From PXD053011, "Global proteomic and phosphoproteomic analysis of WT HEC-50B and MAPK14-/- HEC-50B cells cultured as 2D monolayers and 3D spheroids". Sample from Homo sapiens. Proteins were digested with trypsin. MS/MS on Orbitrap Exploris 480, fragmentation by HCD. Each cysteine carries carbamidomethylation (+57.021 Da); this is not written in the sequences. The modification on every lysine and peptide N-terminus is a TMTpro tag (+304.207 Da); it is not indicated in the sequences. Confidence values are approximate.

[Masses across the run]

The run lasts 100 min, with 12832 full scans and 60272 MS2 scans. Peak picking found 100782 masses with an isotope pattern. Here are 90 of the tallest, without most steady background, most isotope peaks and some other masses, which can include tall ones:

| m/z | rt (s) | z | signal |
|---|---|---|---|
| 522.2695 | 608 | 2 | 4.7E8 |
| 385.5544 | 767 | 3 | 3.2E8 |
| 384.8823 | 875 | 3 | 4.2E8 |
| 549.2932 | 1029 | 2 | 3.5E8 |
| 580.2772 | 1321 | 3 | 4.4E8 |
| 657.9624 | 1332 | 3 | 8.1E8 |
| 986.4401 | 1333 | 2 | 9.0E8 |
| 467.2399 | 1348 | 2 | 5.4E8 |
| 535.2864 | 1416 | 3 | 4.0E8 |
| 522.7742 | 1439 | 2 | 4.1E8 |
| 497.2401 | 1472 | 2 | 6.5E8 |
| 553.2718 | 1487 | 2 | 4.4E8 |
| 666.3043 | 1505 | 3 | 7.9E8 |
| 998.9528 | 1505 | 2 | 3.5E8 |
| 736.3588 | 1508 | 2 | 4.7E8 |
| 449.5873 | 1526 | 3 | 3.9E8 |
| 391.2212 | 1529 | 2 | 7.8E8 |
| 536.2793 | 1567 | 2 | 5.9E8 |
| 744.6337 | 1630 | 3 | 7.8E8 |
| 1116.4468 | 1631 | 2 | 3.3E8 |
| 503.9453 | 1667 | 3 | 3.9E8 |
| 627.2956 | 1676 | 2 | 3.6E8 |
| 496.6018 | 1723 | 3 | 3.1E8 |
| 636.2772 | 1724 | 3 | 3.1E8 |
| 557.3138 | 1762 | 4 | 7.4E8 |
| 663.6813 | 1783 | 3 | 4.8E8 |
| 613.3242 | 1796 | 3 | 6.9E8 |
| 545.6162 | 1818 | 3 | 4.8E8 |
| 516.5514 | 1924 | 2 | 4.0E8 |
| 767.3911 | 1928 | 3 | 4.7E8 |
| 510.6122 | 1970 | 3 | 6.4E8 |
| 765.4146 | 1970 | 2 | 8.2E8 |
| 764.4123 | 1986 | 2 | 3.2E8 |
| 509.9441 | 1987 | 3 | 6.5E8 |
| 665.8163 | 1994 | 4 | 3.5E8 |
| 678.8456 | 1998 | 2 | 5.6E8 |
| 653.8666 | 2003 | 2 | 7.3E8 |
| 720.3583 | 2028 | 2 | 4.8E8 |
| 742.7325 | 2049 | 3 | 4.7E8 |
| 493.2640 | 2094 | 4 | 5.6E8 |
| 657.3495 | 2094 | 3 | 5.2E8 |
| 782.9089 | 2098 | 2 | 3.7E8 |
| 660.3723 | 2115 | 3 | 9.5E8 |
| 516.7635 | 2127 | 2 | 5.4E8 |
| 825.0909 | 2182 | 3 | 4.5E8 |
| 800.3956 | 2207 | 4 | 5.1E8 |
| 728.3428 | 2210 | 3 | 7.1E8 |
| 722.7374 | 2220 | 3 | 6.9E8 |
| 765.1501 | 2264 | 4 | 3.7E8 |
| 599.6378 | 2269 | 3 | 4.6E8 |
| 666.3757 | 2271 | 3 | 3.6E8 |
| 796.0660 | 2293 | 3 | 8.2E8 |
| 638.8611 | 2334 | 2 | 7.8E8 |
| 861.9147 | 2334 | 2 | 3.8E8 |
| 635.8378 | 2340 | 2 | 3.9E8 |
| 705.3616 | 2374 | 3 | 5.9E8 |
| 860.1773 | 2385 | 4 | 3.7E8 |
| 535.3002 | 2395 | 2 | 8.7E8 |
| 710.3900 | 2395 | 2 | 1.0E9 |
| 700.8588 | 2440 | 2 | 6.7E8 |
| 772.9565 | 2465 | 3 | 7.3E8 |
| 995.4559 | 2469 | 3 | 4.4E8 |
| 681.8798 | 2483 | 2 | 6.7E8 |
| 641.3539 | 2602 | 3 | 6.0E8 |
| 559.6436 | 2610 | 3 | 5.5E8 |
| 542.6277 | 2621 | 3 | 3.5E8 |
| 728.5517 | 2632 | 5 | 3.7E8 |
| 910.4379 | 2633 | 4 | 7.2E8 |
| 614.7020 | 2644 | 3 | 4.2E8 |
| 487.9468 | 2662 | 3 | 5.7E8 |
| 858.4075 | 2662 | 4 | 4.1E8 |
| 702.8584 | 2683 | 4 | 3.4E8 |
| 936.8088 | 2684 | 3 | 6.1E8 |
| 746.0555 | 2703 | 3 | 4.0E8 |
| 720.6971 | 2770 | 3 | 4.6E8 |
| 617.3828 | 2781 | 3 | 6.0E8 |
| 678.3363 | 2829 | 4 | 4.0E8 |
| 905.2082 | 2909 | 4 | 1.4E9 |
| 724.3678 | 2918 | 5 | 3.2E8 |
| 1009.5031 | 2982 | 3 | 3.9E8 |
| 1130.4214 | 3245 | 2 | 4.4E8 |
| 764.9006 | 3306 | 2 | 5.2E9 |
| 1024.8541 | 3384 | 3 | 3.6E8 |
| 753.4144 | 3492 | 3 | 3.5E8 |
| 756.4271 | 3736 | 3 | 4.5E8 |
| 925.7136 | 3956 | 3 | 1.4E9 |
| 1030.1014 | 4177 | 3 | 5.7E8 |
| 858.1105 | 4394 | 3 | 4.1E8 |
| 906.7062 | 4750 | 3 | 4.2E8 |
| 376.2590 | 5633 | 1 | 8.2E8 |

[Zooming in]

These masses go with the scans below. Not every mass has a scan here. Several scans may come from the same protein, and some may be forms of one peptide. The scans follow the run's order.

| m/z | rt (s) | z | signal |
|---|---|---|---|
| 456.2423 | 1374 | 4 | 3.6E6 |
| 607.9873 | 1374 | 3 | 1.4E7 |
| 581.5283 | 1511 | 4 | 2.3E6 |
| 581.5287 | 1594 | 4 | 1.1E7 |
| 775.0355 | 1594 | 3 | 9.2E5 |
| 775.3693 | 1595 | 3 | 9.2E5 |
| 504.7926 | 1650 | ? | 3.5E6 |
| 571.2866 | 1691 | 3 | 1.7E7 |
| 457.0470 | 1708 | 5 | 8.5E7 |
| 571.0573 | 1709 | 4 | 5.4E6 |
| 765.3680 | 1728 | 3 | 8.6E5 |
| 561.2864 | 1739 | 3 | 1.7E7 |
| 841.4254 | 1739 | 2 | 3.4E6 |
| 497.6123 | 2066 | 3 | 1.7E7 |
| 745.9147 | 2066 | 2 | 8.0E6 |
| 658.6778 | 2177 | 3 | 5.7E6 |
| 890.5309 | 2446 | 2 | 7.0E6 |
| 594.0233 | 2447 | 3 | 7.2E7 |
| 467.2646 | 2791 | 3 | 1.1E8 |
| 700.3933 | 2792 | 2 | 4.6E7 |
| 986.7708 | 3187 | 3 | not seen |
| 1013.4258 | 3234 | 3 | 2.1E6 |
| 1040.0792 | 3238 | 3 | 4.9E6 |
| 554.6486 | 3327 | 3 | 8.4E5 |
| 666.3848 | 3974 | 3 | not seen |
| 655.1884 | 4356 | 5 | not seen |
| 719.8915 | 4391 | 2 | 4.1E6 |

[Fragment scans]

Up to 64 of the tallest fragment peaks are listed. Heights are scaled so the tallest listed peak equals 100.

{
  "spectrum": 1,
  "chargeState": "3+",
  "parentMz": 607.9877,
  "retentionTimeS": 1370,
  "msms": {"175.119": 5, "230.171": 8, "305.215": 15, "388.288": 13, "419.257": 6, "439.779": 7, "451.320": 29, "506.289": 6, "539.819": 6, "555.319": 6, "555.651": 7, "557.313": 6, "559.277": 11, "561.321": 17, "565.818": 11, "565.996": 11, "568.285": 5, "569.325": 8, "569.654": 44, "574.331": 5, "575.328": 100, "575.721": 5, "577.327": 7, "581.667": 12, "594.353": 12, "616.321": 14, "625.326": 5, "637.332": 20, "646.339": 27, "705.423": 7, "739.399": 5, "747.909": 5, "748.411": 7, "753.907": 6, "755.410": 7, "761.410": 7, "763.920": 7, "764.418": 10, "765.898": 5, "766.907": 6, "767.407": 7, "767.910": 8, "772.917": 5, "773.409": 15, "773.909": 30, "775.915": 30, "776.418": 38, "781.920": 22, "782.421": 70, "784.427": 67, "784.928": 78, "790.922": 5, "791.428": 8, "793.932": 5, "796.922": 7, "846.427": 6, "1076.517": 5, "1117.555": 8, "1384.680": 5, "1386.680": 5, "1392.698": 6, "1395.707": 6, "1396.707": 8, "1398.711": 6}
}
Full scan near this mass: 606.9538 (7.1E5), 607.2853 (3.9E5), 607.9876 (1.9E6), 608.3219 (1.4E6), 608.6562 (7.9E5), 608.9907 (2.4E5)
Hits:
* NSAS[Phospho]AERDRK (99%)
Source protein: RNA-binding protein 15 (RBM15, Q96T37)
Labelled peaks: 305.215 whole tag, 419.257 b1, 439.779 y4++, 451.320 y1, 506.289 b2, 539.819 y6++, 559.277 b8-H3PO4++, 574.331 y7-H3PO4++, 575.328 p-H3PO4+++, 577.327 b3, 637.332 b9-H3PO4++, 705.423 y3-NH3, 846.427 b6-H3PO4, 1117.555 b8-H3PO4, 1386.680 y9-NH3

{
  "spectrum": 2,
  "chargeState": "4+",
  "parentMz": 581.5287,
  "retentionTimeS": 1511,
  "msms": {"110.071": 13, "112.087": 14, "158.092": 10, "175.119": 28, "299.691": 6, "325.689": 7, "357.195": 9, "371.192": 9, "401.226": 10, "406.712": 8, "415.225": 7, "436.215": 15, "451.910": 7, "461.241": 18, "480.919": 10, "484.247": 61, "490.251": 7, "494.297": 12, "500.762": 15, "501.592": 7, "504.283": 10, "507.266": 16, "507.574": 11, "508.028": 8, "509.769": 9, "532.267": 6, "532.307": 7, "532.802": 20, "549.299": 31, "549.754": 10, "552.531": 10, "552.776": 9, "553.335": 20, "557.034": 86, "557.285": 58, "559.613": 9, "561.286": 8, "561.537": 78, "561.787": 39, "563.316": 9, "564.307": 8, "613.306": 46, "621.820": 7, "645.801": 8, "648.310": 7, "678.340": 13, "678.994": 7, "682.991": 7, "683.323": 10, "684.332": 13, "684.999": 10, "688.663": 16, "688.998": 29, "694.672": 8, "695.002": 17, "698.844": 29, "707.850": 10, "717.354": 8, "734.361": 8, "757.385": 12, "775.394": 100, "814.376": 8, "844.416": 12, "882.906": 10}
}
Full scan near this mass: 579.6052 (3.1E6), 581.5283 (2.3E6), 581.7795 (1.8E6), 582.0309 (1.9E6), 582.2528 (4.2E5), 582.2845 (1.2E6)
Hits:
* RHCAPSPDRS[Phospho]PELSSSR (99%)
Source protein: RNA-binding protein 15 (RBM15, Q96T37)
Labelled peaks: 110.071 imm H, 112.087 imm R-NH3, 158.092 y1-NH3, 175.119 y1, 299.691 b2++, 371.192 b3-NH3++, 406.712 b4-NH3++, 415.225 b4++, 436.215 y4, 461.241 b9+++, 500.762 y9-H3PO4++, 507.266 b6++, 532.267 y5-NH3, 549.299 y5, 549.754 y9++, 557.034 p-H3PO4++++, 557.285 p-H3PO4++++ 13C, 613.306 b8++, 678.340 y6, 698.844 y13-H3PO4++, 734.361 y14-H3PO4++, 757.385 y7-H2O, 775.394 y7, 814.376 b11-H2O++, 844.416 y8-H3PO4, 882.906 y16-H3PO4++

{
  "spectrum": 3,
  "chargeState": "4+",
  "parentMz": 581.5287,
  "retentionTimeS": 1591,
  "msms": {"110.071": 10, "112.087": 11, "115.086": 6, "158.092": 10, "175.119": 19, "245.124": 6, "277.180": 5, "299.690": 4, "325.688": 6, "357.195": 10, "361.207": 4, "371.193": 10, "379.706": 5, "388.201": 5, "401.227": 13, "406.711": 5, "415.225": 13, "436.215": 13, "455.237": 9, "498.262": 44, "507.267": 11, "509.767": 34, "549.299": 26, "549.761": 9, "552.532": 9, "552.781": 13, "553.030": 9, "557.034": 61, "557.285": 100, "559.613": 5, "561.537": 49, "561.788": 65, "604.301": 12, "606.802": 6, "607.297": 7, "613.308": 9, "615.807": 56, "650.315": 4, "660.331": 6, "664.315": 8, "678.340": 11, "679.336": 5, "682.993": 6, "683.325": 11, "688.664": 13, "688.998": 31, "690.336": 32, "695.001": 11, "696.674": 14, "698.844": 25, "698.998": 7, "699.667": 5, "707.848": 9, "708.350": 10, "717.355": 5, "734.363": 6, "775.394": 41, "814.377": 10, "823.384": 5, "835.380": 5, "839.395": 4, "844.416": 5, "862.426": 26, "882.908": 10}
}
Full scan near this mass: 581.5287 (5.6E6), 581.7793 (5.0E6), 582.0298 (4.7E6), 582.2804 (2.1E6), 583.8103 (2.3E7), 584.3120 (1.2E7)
Same precursor as scan 2. A modification may sit on another residue here, which would move the fragments between the two sites. The peaks in common include that scan's b2++, b4++, y1, y4, y5, y6 and y7.
Hits:
* RHCAPS[Phospho]PDRSPELSSSR (99%)
Source protein: RNA-binding protein 15 (RBM15, Q96T37)
Labelled peaks: 110.071 imm H, 112.087 imm R-NH3, 158.092 y1-NH3, 175.119 y1, 245.124 y2-NH3, 299.690 b2++, 371.193 b3-NH3++, 379.706 b3++, 388.201 y7++, 406.711 b4-NH3++, 415.225 b4++, 436.215 y4, 455.237 b5-NH3++, 498.262 b6-H3PO4++, 509.767 y9++, 549.299 y5, 557.034 p-H3PO4++++, 557.285 p-H3PO4++++ 13C, 604.301 b8-H3PO4++, 606.802 y11-H2O++, 607.297 y11-NH3++, 615.807 y11++, 650.315 y12-H3PO4++, 660.331 y6-H2O, 678.340 y6, 698.844 y13-H3PO4++, 734.363 y14-H3PO4++, 775.394 y7, 814.377 b11-H2O++, 823.384 b11++, 844.416 y8-H2O, 862.426 y8, 882.908 y16-H3PO4++

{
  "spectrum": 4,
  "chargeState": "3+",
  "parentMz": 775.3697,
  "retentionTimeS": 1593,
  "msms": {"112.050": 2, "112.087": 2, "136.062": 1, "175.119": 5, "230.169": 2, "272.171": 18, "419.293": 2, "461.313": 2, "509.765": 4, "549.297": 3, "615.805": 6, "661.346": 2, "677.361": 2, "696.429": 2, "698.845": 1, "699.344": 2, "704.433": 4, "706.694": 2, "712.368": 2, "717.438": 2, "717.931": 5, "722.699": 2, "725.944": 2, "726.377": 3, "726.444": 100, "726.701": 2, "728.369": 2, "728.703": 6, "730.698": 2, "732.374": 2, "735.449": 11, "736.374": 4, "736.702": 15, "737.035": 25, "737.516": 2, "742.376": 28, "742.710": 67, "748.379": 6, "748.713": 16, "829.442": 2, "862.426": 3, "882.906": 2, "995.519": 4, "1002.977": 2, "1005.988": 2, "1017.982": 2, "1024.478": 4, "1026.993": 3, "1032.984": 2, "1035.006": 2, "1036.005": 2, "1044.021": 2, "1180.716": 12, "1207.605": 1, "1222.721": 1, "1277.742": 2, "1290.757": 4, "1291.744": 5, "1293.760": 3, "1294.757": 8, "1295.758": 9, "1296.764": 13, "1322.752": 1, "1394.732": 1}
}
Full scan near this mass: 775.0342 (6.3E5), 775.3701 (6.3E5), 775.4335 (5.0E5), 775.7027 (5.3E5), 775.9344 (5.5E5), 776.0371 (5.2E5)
Hits:
* RHCAPS[Phospho]PDRSPELSSSR isolated at M+1 (90%)
Source protein: RNA-binding protein 15 (RBM15, Q96T37)
Labelled peaks: 112.087 imm R-NH3, 175.119 y1, 461.313 b1, 509.765 y9++, 549.297 y5, 615.805 y11++, 698.845 y13-H3PO4++, 699.344 y13-H3PO4++ 13C, 742.376 p-H3PO4+++, 742.710 p-H3PO4+++ 13C, 829.442 b4, 862.426 y8, 882.906 y16-H3PO4++, 995.519 b6-H3PO4, 1207.605 b8-H3PO4

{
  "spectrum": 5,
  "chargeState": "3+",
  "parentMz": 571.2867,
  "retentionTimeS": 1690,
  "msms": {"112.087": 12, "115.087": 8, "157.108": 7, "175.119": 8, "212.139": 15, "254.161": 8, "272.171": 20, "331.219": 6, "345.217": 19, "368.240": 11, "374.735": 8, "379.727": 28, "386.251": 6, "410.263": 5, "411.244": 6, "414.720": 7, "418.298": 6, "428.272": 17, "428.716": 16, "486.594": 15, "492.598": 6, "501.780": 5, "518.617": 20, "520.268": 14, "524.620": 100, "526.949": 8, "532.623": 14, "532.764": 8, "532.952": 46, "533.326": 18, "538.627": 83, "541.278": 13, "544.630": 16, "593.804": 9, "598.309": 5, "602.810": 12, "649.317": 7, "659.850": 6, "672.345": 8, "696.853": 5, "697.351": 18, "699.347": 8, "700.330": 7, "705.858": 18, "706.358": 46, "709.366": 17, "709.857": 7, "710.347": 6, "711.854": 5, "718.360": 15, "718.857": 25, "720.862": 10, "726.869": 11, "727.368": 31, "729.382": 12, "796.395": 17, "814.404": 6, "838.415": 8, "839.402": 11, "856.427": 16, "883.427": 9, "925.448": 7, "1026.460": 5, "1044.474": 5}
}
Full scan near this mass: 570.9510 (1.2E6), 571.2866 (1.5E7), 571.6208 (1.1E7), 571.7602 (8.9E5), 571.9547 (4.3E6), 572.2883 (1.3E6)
Hits:
* LDRS[Phospho]PESDRPR (99%)
Source protein: RNA-binding protein 15 (RBM15, Q96T37)
Labelled peaks: 112.087 imm R-NH3, 157.108 y1-H2O, 175.119 y1, 254.161 y2-H2O, 272.171 y2, 345.217 b3++, 379.727 b4-H3PO4++, 410.263 y3-H2O, 411.244 y3-NH3, 418.298 b1, 428.272 y3, 428.716 b4++, 533.326 b2, 538.627 p-H3PO4+++, 541.278 y9-H3PO4++, 593.804 b8-H3PO4++, 838.415 b4-H2O, 839.402 b4-NH3, 856.427 b4, 925.448 y8-H3PO4

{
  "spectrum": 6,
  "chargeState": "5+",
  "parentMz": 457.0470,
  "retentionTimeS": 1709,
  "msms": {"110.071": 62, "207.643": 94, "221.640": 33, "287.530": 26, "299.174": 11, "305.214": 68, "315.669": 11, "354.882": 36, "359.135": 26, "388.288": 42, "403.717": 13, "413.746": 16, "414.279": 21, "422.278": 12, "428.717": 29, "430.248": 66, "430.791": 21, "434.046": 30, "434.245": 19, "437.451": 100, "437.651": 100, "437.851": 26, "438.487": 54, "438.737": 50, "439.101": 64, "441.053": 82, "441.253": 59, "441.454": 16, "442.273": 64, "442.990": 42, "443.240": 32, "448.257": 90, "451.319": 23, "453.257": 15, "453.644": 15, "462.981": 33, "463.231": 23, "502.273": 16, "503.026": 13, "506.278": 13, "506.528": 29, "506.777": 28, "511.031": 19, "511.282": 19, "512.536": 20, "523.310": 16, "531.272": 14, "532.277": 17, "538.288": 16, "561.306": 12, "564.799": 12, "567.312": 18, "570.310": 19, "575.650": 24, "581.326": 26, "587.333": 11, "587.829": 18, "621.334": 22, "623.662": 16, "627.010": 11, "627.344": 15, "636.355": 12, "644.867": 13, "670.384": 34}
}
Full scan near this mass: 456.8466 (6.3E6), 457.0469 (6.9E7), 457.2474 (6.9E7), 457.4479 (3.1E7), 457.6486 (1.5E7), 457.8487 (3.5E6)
Hits:
* HLDRS[Phospho]PESDRPRK (95%)
* HLDRSPES[Phospho]DRPRK (5%)
These differ only in where the modification sits.
Source protein: RNA-binding protein 15 (RBM15, Q96T37)
Labelled peaks (first sequence): 110.071 imm H, 221.640 b1++, 287.530 y4+++, 305.214 whole tag, 354.882 y6+++, 413.746 b4++, 414.279 a1, 422.278 y4-NH3++, 430.248 y8+++, 430.791 y4++, 437.451 p-H3PO4^5, 437.651 p-H3PO4^5 13C, 437.851 p-H3PO4^5 13C2, 442.273 b1, 448.257 b5-H3PO4++, 451.319 y1, 453.644 p-NH3^5, 523.310 y6-NH3++, 561.306 b7-H3PO4++, 587.333 y7-H2O++, 587.829 y7-NH3++, 636.355 y8-NH3++, 644.867 y8++, 670.384 b3

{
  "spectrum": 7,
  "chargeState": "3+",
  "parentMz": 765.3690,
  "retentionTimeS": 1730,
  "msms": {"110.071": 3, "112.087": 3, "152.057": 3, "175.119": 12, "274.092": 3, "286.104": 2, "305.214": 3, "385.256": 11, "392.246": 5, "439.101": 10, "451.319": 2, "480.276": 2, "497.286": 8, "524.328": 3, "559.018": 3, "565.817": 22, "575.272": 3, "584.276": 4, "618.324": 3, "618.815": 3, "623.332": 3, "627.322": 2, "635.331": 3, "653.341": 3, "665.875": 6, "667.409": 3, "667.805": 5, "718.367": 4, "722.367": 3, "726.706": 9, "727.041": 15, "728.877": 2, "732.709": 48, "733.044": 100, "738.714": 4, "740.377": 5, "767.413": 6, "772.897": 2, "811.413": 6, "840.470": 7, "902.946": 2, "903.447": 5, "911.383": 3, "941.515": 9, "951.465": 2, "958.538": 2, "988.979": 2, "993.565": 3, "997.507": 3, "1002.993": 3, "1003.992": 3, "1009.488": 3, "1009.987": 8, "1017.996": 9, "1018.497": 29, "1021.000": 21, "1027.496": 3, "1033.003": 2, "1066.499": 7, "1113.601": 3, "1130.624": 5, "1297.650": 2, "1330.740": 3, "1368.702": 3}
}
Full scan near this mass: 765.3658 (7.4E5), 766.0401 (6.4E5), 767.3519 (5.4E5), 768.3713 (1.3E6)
Hits:
* SSSSSAAS[Phospho]DTATSTQRPLR (99%)
Source protein: RNA-binding protein 15 (RBM15, Q96T37)
Labelled peaks: 112.087 imm R-NH3, 175.119 y1, 305.214 whole tag, 385.256 y3, 392.246 b1, 524.328 y4-NH3, 565.817 y10++, 623.332 y11++, 635.331 b4-H2O, 653.341 b4, 722.367 b5-H2O, 728.877 y14-H3PO4++, 732.709 p-H3PO4+++, 733.044 p-H3PO4+++ 13C, 740.377 b5, 811.413 b6, 840.470 y7-NH3, 902.946 y18-H3PO4++, 941.515 y8-NH3, 951.465 b8-H3PO4, 958.538 y8, 1066.499 b9-H3PO4, 1113.601 y10-NH3, 1130.624 y10

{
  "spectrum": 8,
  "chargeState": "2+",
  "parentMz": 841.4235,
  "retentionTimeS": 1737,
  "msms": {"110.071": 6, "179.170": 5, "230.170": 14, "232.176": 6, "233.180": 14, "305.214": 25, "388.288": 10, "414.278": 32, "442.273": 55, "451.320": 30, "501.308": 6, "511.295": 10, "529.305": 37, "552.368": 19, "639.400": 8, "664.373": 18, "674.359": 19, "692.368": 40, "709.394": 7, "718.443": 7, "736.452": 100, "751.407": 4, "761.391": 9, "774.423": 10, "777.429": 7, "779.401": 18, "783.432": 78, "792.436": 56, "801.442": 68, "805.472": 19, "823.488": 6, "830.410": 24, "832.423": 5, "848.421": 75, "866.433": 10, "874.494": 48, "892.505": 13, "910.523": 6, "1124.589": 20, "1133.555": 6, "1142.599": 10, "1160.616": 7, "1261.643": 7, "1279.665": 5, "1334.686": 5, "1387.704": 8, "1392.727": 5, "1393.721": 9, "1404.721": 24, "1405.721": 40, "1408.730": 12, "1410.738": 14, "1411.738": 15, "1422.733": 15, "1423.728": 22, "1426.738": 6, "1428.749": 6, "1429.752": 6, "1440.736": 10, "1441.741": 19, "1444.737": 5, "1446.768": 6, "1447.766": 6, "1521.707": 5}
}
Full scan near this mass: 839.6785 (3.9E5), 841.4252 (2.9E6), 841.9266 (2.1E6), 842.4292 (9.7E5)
Hits:
* HSYSS[Phospho]PSTK (98%)
Source protein: RNA-binding protein 15 (RBM15, Q96T37)
Labelled peaks: 110.071 imm H, 305.214 whole tag, 414.278 a1, 442.273 b1, 451.320 y1, 501.308 a2, 511.295 b2-H2O, 529.305 b2, 552.368 y2, 639.400 y3, 664.373 a3, 674.359 b3-H2O, 692.368 b3, 718.443 y4-H2O, 736.452 y4, 751.407 a4, 761.391 b4-H2O, 779.401 b4, 792.436 p-H3PO4++, 805.472 y5-H3PO4, 832.423 p-H2O++, 848.421 b5-H3PO4, 892.505 y6-H3PO4, 1133.555 b8-H3PO4, 1142.599 y8-H3PO4

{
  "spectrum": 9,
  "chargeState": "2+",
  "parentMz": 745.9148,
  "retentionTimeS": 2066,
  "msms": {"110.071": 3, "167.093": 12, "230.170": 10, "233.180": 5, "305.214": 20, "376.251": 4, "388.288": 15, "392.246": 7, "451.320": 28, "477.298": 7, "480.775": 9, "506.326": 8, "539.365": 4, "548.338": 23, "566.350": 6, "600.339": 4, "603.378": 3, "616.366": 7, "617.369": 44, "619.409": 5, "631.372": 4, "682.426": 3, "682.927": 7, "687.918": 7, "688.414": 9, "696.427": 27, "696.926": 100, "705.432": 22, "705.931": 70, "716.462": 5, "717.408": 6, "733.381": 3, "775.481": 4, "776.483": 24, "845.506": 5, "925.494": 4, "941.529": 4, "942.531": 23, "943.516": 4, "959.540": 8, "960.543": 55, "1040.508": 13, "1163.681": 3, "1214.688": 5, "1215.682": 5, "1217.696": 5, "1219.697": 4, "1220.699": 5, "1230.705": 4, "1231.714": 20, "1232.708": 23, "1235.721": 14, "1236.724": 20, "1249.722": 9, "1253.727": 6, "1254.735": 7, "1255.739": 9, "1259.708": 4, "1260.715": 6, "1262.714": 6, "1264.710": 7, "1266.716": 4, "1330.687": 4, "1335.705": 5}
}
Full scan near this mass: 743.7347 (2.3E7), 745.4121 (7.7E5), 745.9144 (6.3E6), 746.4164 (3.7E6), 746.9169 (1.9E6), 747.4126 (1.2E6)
Hits:
* SRS[Phospho]PLDK (99%)
Source protein: RNA-binding protein 15 (RBM15, Q96T37)
Labelled peaks: 305.214 whole tag, 392.246 b1, 451.320 y1, 548.338 y2-H2O, 566.350 y2, 617.369 b3-H3PO4, 696.926 p-H3PO4++, 776.483 y4, 845.506 y5-H3PO4, 942.531 b6-H3PO4, 1040.508 b6

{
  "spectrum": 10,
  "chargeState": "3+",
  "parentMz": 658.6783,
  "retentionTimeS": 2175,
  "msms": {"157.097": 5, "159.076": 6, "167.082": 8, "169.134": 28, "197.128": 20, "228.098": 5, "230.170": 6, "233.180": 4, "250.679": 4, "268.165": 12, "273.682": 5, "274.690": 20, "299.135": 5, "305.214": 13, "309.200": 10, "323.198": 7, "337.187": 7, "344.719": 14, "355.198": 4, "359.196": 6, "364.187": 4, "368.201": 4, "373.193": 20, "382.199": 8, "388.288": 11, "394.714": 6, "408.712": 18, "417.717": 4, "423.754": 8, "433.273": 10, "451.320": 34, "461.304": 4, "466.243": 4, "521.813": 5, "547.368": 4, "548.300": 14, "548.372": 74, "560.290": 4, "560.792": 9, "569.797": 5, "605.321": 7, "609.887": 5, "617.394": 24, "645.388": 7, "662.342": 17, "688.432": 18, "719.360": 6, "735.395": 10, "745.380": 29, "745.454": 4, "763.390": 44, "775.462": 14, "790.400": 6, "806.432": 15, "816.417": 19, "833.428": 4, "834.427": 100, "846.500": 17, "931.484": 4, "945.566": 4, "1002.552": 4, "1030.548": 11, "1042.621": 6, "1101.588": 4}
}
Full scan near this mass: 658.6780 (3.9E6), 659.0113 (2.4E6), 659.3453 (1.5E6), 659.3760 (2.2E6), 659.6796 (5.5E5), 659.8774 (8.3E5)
Hits:
* QDGGTAPVASAS[Phospho]PK (99%)
Source protein: RNA-binding protein 15 (RBM15, Q96T37)
Labelled peaks: 159.076 internal GT, 169.134 internal PV-CO, 197.128 internal PV, 268.165 internal APV, 274.690 y2++, 305.214 whole tag, 309.200 y3-H3PO4++, 344.719 y4-H3PO4++, 355.198 internal PVAS, 423.754 y6-H3PO4++, 433.273 b1, 451.320 y1, 521.813 y8-H3PO4++, 548.300 b2, 548.372 y2, 605.321 b3, 617.394 y3-H3PO4, 662.342 b4, 688.432 y4-H3PO4, 735.395 a5, 745.380 b5-H2O, 763.390 b5, 775.462 y5-H3PO4, 806.432 a6, 816.417 b6-H2O, 834.427 b6, 846.500 y6-H3PO4, 931.484 b7, 945.566 y7-H3PO4, 1002.552 a8, 1030.548 b8, 1042.621 y8-H3PO4, 1101.588 b9

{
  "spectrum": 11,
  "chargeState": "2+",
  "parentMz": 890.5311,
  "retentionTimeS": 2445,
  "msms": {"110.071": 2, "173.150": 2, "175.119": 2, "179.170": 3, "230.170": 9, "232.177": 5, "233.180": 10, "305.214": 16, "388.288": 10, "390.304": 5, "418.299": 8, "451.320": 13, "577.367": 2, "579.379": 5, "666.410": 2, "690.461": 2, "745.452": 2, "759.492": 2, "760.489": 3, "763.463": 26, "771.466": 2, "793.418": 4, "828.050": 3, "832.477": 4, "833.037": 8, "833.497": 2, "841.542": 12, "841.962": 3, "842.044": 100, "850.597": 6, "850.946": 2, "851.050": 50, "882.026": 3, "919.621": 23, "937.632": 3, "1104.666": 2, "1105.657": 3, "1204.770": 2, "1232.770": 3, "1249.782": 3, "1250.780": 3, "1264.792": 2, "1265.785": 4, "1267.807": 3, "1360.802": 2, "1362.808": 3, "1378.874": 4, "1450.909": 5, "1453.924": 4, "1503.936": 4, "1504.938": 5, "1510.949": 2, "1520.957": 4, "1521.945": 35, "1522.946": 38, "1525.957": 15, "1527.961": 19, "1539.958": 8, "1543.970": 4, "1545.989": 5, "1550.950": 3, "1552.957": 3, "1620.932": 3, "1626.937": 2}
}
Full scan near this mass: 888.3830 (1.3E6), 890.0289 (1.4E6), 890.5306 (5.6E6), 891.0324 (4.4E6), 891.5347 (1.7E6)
Hits:
* LKS[Phospho]PSQK (99%)
Source protein: RNA-binding protein 15 (RBM15, Q96T37)
Labelled peaks: 305.214 whole tag, 390.304 a1, 418.299 b1, 451.320 y1, 579.379 y2, 666.410 y3, 745.452 y4-H2O, 763.463 y4, 832.477 y5-H3PO4, 841.542 p-H3PO4++, 850.597 b2, 919.621 b3-H3PO4, 1264.792 y6-H3PO4

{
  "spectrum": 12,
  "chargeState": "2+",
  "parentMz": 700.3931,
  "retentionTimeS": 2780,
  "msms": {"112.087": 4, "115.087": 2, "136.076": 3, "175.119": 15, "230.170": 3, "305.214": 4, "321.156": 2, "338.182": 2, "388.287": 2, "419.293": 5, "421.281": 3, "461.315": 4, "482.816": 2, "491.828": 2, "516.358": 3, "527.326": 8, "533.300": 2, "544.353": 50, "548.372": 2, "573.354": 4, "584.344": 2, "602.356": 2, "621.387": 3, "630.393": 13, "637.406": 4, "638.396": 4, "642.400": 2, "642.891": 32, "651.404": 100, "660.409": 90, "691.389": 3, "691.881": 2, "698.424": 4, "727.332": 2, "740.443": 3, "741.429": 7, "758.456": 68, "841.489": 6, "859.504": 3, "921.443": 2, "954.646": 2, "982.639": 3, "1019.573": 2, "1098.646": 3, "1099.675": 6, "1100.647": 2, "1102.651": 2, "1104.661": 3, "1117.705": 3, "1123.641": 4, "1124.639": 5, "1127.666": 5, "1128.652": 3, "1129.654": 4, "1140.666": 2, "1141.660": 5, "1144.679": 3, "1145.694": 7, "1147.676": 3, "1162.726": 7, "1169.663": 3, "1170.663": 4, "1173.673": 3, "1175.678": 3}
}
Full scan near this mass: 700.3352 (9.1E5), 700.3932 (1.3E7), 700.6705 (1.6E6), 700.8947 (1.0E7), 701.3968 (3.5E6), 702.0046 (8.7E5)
Hits:
* RT[Phospho]PPLLYR (98%)
Source protein: RNA-binding protein 15 (RBM15, Q96T37)
Labelled peaks: 112.087 imm R-NH3, 136.076 imm Y, 175.119 y1, 305.214 whole tag, 321.156 y2-NH3, 338.182 y2, 421.281 internal PPLL, 461.315 b1, 482.816 b6-H3PO4++, 544.353 b2-H3PO4, 584.344 internal PPLLY, 651.404 p-H3PO4++, 691.389 p-H2O++, 691.881 p-NH3++, 741.429 y6-NH3, 758.456 y6, 841.489 y7-H3PO4, 921.443 y7-H2O

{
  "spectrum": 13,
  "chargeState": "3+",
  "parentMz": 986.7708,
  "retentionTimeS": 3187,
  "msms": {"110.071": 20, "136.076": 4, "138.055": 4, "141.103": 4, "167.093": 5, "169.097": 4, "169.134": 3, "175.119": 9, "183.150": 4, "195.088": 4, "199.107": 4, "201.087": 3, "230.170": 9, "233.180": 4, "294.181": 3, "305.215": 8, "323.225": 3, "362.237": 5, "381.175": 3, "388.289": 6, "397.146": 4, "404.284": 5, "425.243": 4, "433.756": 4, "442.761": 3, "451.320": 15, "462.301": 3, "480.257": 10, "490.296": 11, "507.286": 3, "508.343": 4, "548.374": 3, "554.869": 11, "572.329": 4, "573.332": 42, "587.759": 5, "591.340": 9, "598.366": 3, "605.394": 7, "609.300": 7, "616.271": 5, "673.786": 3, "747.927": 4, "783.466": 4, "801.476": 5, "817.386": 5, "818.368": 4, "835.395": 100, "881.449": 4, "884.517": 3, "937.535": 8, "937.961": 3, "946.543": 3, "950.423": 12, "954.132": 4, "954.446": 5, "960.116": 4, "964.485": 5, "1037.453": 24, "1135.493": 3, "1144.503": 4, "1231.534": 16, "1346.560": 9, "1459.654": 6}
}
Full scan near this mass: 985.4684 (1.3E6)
Hits:
* GQT[Phospho]PLTEGSEDLDGHSDPEESFAR (98%)
Source protein: Reticulophagy regulator 3 (RETREG3, Q86VR2)
Labelled peaks: 110.071 imm H, 167.093 internal GH-CO, 175.119 y1, 195.088 internal GH, 305.215 whole tag, 362.237 b1, 397.146 internal DGHS, 462.301 a2, 480.257 y4, 490.296 b2, 573.332 b3-H3PO4, 587.759 y10++, 609.300 y5, 616.271 y11++, 673.786 y12++, 783.466 b5-H3PO4, 817.386 y7-H2O, 818.368 y7-NH3, 835.395 y7, 881.449 b5, 884.517 b6-H3PO4, 950.423 y8, 964.485 b6-H2O, 1037.453 y9, 1135.493 y21-H2O++, 1144.503 y21++, 1231.534 y11, 1346.560 y12, 1459.654 y13

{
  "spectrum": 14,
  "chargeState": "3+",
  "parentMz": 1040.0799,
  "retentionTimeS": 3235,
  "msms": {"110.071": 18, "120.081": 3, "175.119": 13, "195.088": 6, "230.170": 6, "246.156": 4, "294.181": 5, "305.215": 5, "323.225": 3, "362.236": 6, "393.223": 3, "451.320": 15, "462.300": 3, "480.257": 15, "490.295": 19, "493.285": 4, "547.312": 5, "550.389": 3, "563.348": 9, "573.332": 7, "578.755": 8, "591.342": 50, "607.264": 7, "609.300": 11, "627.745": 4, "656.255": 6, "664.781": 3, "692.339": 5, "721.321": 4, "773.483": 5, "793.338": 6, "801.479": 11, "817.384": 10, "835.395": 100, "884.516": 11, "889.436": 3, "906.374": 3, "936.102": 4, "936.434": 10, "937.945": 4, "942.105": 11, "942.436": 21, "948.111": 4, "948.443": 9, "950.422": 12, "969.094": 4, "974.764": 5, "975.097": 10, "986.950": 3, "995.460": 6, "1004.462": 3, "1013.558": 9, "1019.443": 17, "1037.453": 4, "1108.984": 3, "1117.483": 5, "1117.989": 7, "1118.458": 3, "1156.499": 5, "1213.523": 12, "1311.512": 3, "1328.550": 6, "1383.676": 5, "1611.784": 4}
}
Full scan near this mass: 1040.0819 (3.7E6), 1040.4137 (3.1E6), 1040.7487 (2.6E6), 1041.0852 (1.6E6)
Against scan 13, this peptide measures about 159.93 Da heavier. Shared peaks include scan 13's b1, b2, y1, y4, y5, y7 and y8.
Hits:
* GQTPLT[Phospho]EGS[Phospho]EDLDGHS[Phospho]DPEESFAR (95%)
Source protein: Reticulophagy regulator 3 (RETREG3, Q86VR2)
Labelled peaks: 110.071 imm H, 120.081 imm F, 175.119 y1, 195.088 internal GH, 246.156 y2, 305.215 whole tag, 362.236 b1, 393.223 y3, 462.300 a2, 480.257 y4, 490.295 b2, 563.348 a3, 573.332 b3-H2O, 578.755 y10-H3PO4++, 591.342 b3, 607.264 y11-H3PO4++, 609.300 y5, 627.745 y10++, 656.255 y11++, 664.781 y12-H3PO4++, 721.321 y6-NH3, 773.483 a5, 801.479 b5, 817.384 y7-H2O, 835.395 y7, 884.516 b6-H3PO4, 950.422 y8, 1013.558 b7-H3PO4, 1019.443 y9-H3PO4, 1156.499 y10-H3PO4, 1213.523 y11-H3PO4, 1311.512 y11, 1328.550 y12-H3PO4

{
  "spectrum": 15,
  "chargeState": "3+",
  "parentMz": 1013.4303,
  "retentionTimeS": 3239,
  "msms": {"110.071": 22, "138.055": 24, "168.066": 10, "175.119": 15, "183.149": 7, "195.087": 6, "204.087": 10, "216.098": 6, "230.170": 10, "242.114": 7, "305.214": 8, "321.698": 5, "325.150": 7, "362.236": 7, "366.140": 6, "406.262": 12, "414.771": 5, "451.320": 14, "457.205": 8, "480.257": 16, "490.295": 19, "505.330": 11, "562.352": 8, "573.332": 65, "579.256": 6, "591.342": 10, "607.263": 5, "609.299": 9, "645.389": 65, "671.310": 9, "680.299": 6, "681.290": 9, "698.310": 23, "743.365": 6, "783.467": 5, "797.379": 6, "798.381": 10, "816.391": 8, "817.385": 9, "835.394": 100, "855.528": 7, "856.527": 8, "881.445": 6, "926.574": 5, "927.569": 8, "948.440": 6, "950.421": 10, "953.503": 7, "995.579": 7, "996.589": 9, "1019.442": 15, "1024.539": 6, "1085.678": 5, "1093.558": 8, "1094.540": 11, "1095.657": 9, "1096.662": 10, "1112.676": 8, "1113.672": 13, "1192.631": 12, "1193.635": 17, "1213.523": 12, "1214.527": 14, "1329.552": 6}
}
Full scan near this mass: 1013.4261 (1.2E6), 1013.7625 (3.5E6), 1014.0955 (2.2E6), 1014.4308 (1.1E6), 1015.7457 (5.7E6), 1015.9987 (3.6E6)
Against scan 14, this peptide measures about 79.95 Da lighter. Recurring here: scan 14's b1, b2, y1, y4, y5, y7 and y8.
Hits:
* GQT[Phospho]PLTEGSEDLDGHS[Phospho]DPEESFAR (90%)
Source protein: Reticulophagy regulator 3 (RETREG3, Q86VR2)
Labelled peaks: 110.071 imm H, 175.119 y1, 305.214 whole tag, 362.236 b1, 480.257 y4, 490.295 b2, 573.332 b3-H3PO4, 607.263 y11-H3PO4++, 609.299 y5, 671.310 b3, 783.467 b5-H3PO4, 817.385 y7-H2O, 835.394 y7, 881.445 b5, 950.421 y8, 1019.442 y9-H3PO4, 1213.523 y11-H3PO4, 1214.527 y11-H3PO4 13C

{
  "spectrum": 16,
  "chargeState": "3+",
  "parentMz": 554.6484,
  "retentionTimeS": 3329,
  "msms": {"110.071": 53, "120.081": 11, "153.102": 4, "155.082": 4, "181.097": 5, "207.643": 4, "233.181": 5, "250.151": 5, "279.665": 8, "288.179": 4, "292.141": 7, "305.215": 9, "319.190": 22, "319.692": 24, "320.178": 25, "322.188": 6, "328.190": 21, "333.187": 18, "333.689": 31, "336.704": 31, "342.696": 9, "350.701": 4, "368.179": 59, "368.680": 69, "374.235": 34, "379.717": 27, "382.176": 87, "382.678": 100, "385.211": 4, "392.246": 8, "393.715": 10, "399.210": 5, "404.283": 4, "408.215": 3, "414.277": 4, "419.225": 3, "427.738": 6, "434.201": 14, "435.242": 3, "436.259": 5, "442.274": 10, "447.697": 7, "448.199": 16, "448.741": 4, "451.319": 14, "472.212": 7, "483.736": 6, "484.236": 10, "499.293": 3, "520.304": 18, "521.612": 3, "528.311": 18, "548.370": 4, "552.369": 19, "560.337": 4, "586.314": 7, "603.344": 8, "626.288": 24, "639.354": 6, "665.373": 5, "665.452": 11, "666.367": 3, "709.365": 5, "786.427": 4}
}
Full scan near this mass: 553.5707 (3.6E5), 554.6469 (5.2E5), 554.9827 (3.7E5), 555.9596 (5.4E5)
Hits:
* HGAS[Phospho]FIITK (85%)
Source protein: NBAS subunit of NRZ tethering complex (NBAS, A2RRP1)
Labelled peaks: 110.071 imm H, 120.081 imm F, 250.151 b2++, 305.215 whole tag, 320.178 b4-H3PO4++, 393.715 b5-H3PO4++, 414.277 a1, 442.274 b1, 451.319 y1, 499.293 b2, 552.369 y2, 639.354 b4-H3PO4, 665.452 y3, 786.427 b5-H3PO4

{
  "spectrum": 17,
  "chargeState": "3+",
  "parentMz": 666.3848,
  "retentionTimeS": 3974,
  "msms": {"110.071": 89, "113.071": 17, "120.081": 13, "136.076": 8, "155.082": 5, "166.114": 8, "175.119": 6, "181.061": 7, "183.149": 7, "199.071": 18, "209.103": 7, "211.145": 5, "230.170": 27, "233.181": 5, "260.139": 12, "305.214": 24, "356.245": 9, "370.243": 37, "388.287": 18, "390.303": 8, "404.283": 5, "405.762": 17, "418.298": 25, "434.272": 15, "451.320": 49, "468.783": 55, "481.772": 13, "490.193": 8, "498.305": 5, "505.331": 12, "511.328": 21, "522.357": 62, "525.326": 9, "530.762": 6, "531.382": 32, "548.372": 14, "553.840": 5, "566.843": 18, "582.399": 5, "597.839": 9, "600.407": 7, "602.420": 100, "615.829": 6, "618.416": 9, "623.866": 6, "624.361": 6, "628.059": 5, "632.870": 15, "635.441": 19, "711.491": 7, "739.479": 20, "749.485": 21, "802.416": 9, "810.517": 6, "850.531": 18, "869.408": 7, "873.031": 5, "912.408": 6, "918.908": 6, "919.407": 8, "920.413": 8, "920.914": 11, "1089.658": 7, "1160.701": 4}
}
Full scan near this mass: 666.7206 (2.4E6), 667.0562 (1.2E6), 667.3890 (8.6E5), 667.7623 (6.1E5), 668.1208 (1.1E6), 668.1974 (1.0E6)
Hits:
* LIAHAGS[Phospho]LTNLAK (99%)
Source protein: Nucleolar protein 56 (NOP56, O00567)
Labelled peaks: 110.071 imm H, 209.103 internal AH, 305.214 whole tag, 370.243 b4++, 390.303 a1, 405.762 b5++, 418.298 b1, 434.272 b6++, 451.320 y1, 468.783 b7-H3PO4++, 505.331 y2-NH3, 522.357 y2, 525.326 b8-H3PO4++, 531.382 b2, 602.420 b3, 615.829 b9-H2O++, 618.416 y3-NH3, 632.870 b10-H3PO4++, 635.441 y3, 739.479 b4, 749.485 y4, 810.517 b5, 850.531 y5, 1089.658 y8-H3PO4, 1160.701 y9-H3PO4

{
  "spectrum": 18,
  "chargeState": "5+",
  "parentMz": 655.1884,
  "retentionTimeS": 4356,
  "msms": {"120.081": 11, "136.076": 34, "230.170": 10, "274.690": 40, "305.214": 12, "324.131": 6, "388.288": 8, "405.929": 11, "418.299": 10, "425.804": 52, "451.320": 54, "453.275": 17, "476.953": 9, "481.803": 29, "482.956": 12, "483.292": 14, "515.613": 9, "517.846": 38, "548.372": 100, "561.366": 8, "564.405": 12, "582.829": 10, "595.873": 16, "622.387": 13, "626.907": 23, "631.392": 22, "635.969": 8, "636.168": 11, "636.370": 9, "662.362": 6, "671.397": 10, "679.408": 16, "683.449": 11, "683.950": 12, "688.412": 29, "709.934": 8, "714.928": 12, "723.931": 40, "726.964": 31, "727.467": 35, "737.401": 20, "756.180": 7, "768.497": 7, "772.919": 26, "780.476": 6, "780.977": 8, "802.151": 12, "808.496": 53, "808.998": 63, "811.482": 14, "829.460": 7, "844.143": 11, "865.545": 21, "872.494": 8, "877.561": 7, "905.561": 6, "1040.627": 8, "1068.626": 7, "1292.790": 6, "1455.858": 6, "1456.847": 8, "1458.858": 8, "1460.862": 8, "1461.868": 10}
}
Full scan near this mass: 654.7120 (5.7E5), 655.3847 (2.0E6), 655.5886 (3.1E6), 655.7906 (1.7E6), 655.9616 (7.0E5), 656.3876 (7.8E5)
Hits:
* LKSPSQKQDGGTAPVASASPK isolated at M+1 (80%)
Source protein: RNA-binding protein 15 (RBM15, Q96T37), if the peptide is right
Labelled peaks: 274.690 y2++, 305.214 whole tag, 418.299 b1, 425.804 b2++, 451.320 y1, 517.846 b4++, 548.372 y2, 561.366 b5++, 636.370 y11-H2O++

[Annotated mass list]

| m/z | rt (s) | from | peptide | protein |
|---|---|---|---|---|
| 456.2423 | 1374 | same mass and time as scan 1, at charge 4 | NSAS[Phospho]AERDRK | RBM15 |
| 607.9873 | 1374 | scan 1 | NSAS[Phospho]AERDRK | RBM15 |
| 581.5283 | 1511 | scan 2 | RHCAPSPDRS[Phospho]PELSSSR | RBM15 |
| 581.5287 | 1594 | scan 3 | RHCAPS[Phospho]PDRSPELSSSR | RBM15 |
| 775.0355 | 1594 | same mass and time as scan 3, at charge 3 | RHCAPS[Phospho]PDRSPELSSSR | RBM15 |
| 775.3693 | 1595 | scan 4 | RHCAPS[Phospho]PDRSPELSSSR isolated at M+1 | RBM15 |
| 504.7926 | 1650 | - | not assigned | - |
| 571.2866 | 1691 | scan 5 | LDRS[Phospho]PESDRPR | RBM15 |
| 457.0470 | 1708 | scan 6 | HLDRS[Phospho]PESDRPRK (site uncertain) | RBM15 |
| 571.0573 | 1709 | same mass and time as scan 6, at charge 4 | HLDRS[Phospho]PESDRPRK (site uncertain) | RBM15 |
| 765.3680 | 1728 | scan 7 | SSSSSAAS[Phospho]DTATSTQRPLR | RBM15 |
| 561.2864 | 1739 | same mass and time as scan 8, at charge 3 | HSYSS[Phospho]PSTK | RBM15 |
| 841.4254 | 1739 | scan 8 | HSYSS[Phospho]PSTK | RBM15 |
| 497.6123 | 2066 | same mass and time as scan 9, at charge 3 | SRS[Phospho]PLDK | RBM15 |
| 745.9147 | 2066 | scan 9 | SRS[Phospho]PLDK | RBM15 |
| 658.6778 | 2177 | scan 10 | QDGGTAPVASAS[Phospho]PK | RBM15 |
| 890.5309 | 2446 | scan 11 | LKS[Phospho]PSQK | RBM15 |
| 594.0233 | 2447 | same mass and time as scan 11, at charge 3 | LKS[Phospho]PSQK | RBM15 |
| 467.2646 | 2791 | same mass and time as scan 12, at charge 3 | RT[Phospho]PPLLYR | RBM15 |
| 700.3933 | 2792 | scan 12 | RT[Phospho]PPLLYR | RBM15 |
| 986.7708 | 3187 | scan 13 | GQT[Phospho]PLTEGSEDLDGHSDPEESFAR | RETREG3 |
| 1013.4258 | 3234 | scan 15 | GQT[Phospho]PLTEGSEDLDGHS[Phospho]DPEESFAR | RETREG3 |
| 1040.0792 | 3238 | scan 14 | GQTPLT[Phospho]EGS[Phospho]EDLDGHS[Phospho]DPEESFAR | RETREG3 |
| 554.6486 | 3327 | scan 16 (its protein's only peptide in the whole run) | HGAS[Phospho]FIITK | NBAS (rests on one peptide) |
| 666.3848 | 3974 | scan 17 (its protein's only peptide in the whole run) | LIAHAGS[Phospho]LTNLAK | NOP56 (rests on one peptide) |
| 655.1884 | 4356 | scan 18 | LKSPSQKQDGGTAPVASASPK isolated at M+1 (uncertain) | RBM15, if the peptide is right |
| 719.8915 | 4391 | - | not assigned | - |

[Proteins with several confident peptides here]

- Scans 1, 2, 3, 4, 5, 6, 7, 8, 9, 10, 11 and 12: 10 peptides of RNA-binding protein 15 (RBM15, Q96T37). These scans cover residues 124-132, 257-263, 567-574, 652-681, 721-730, 763-783 and 871-889 of its 977 residues. Scan 18 may belong here too.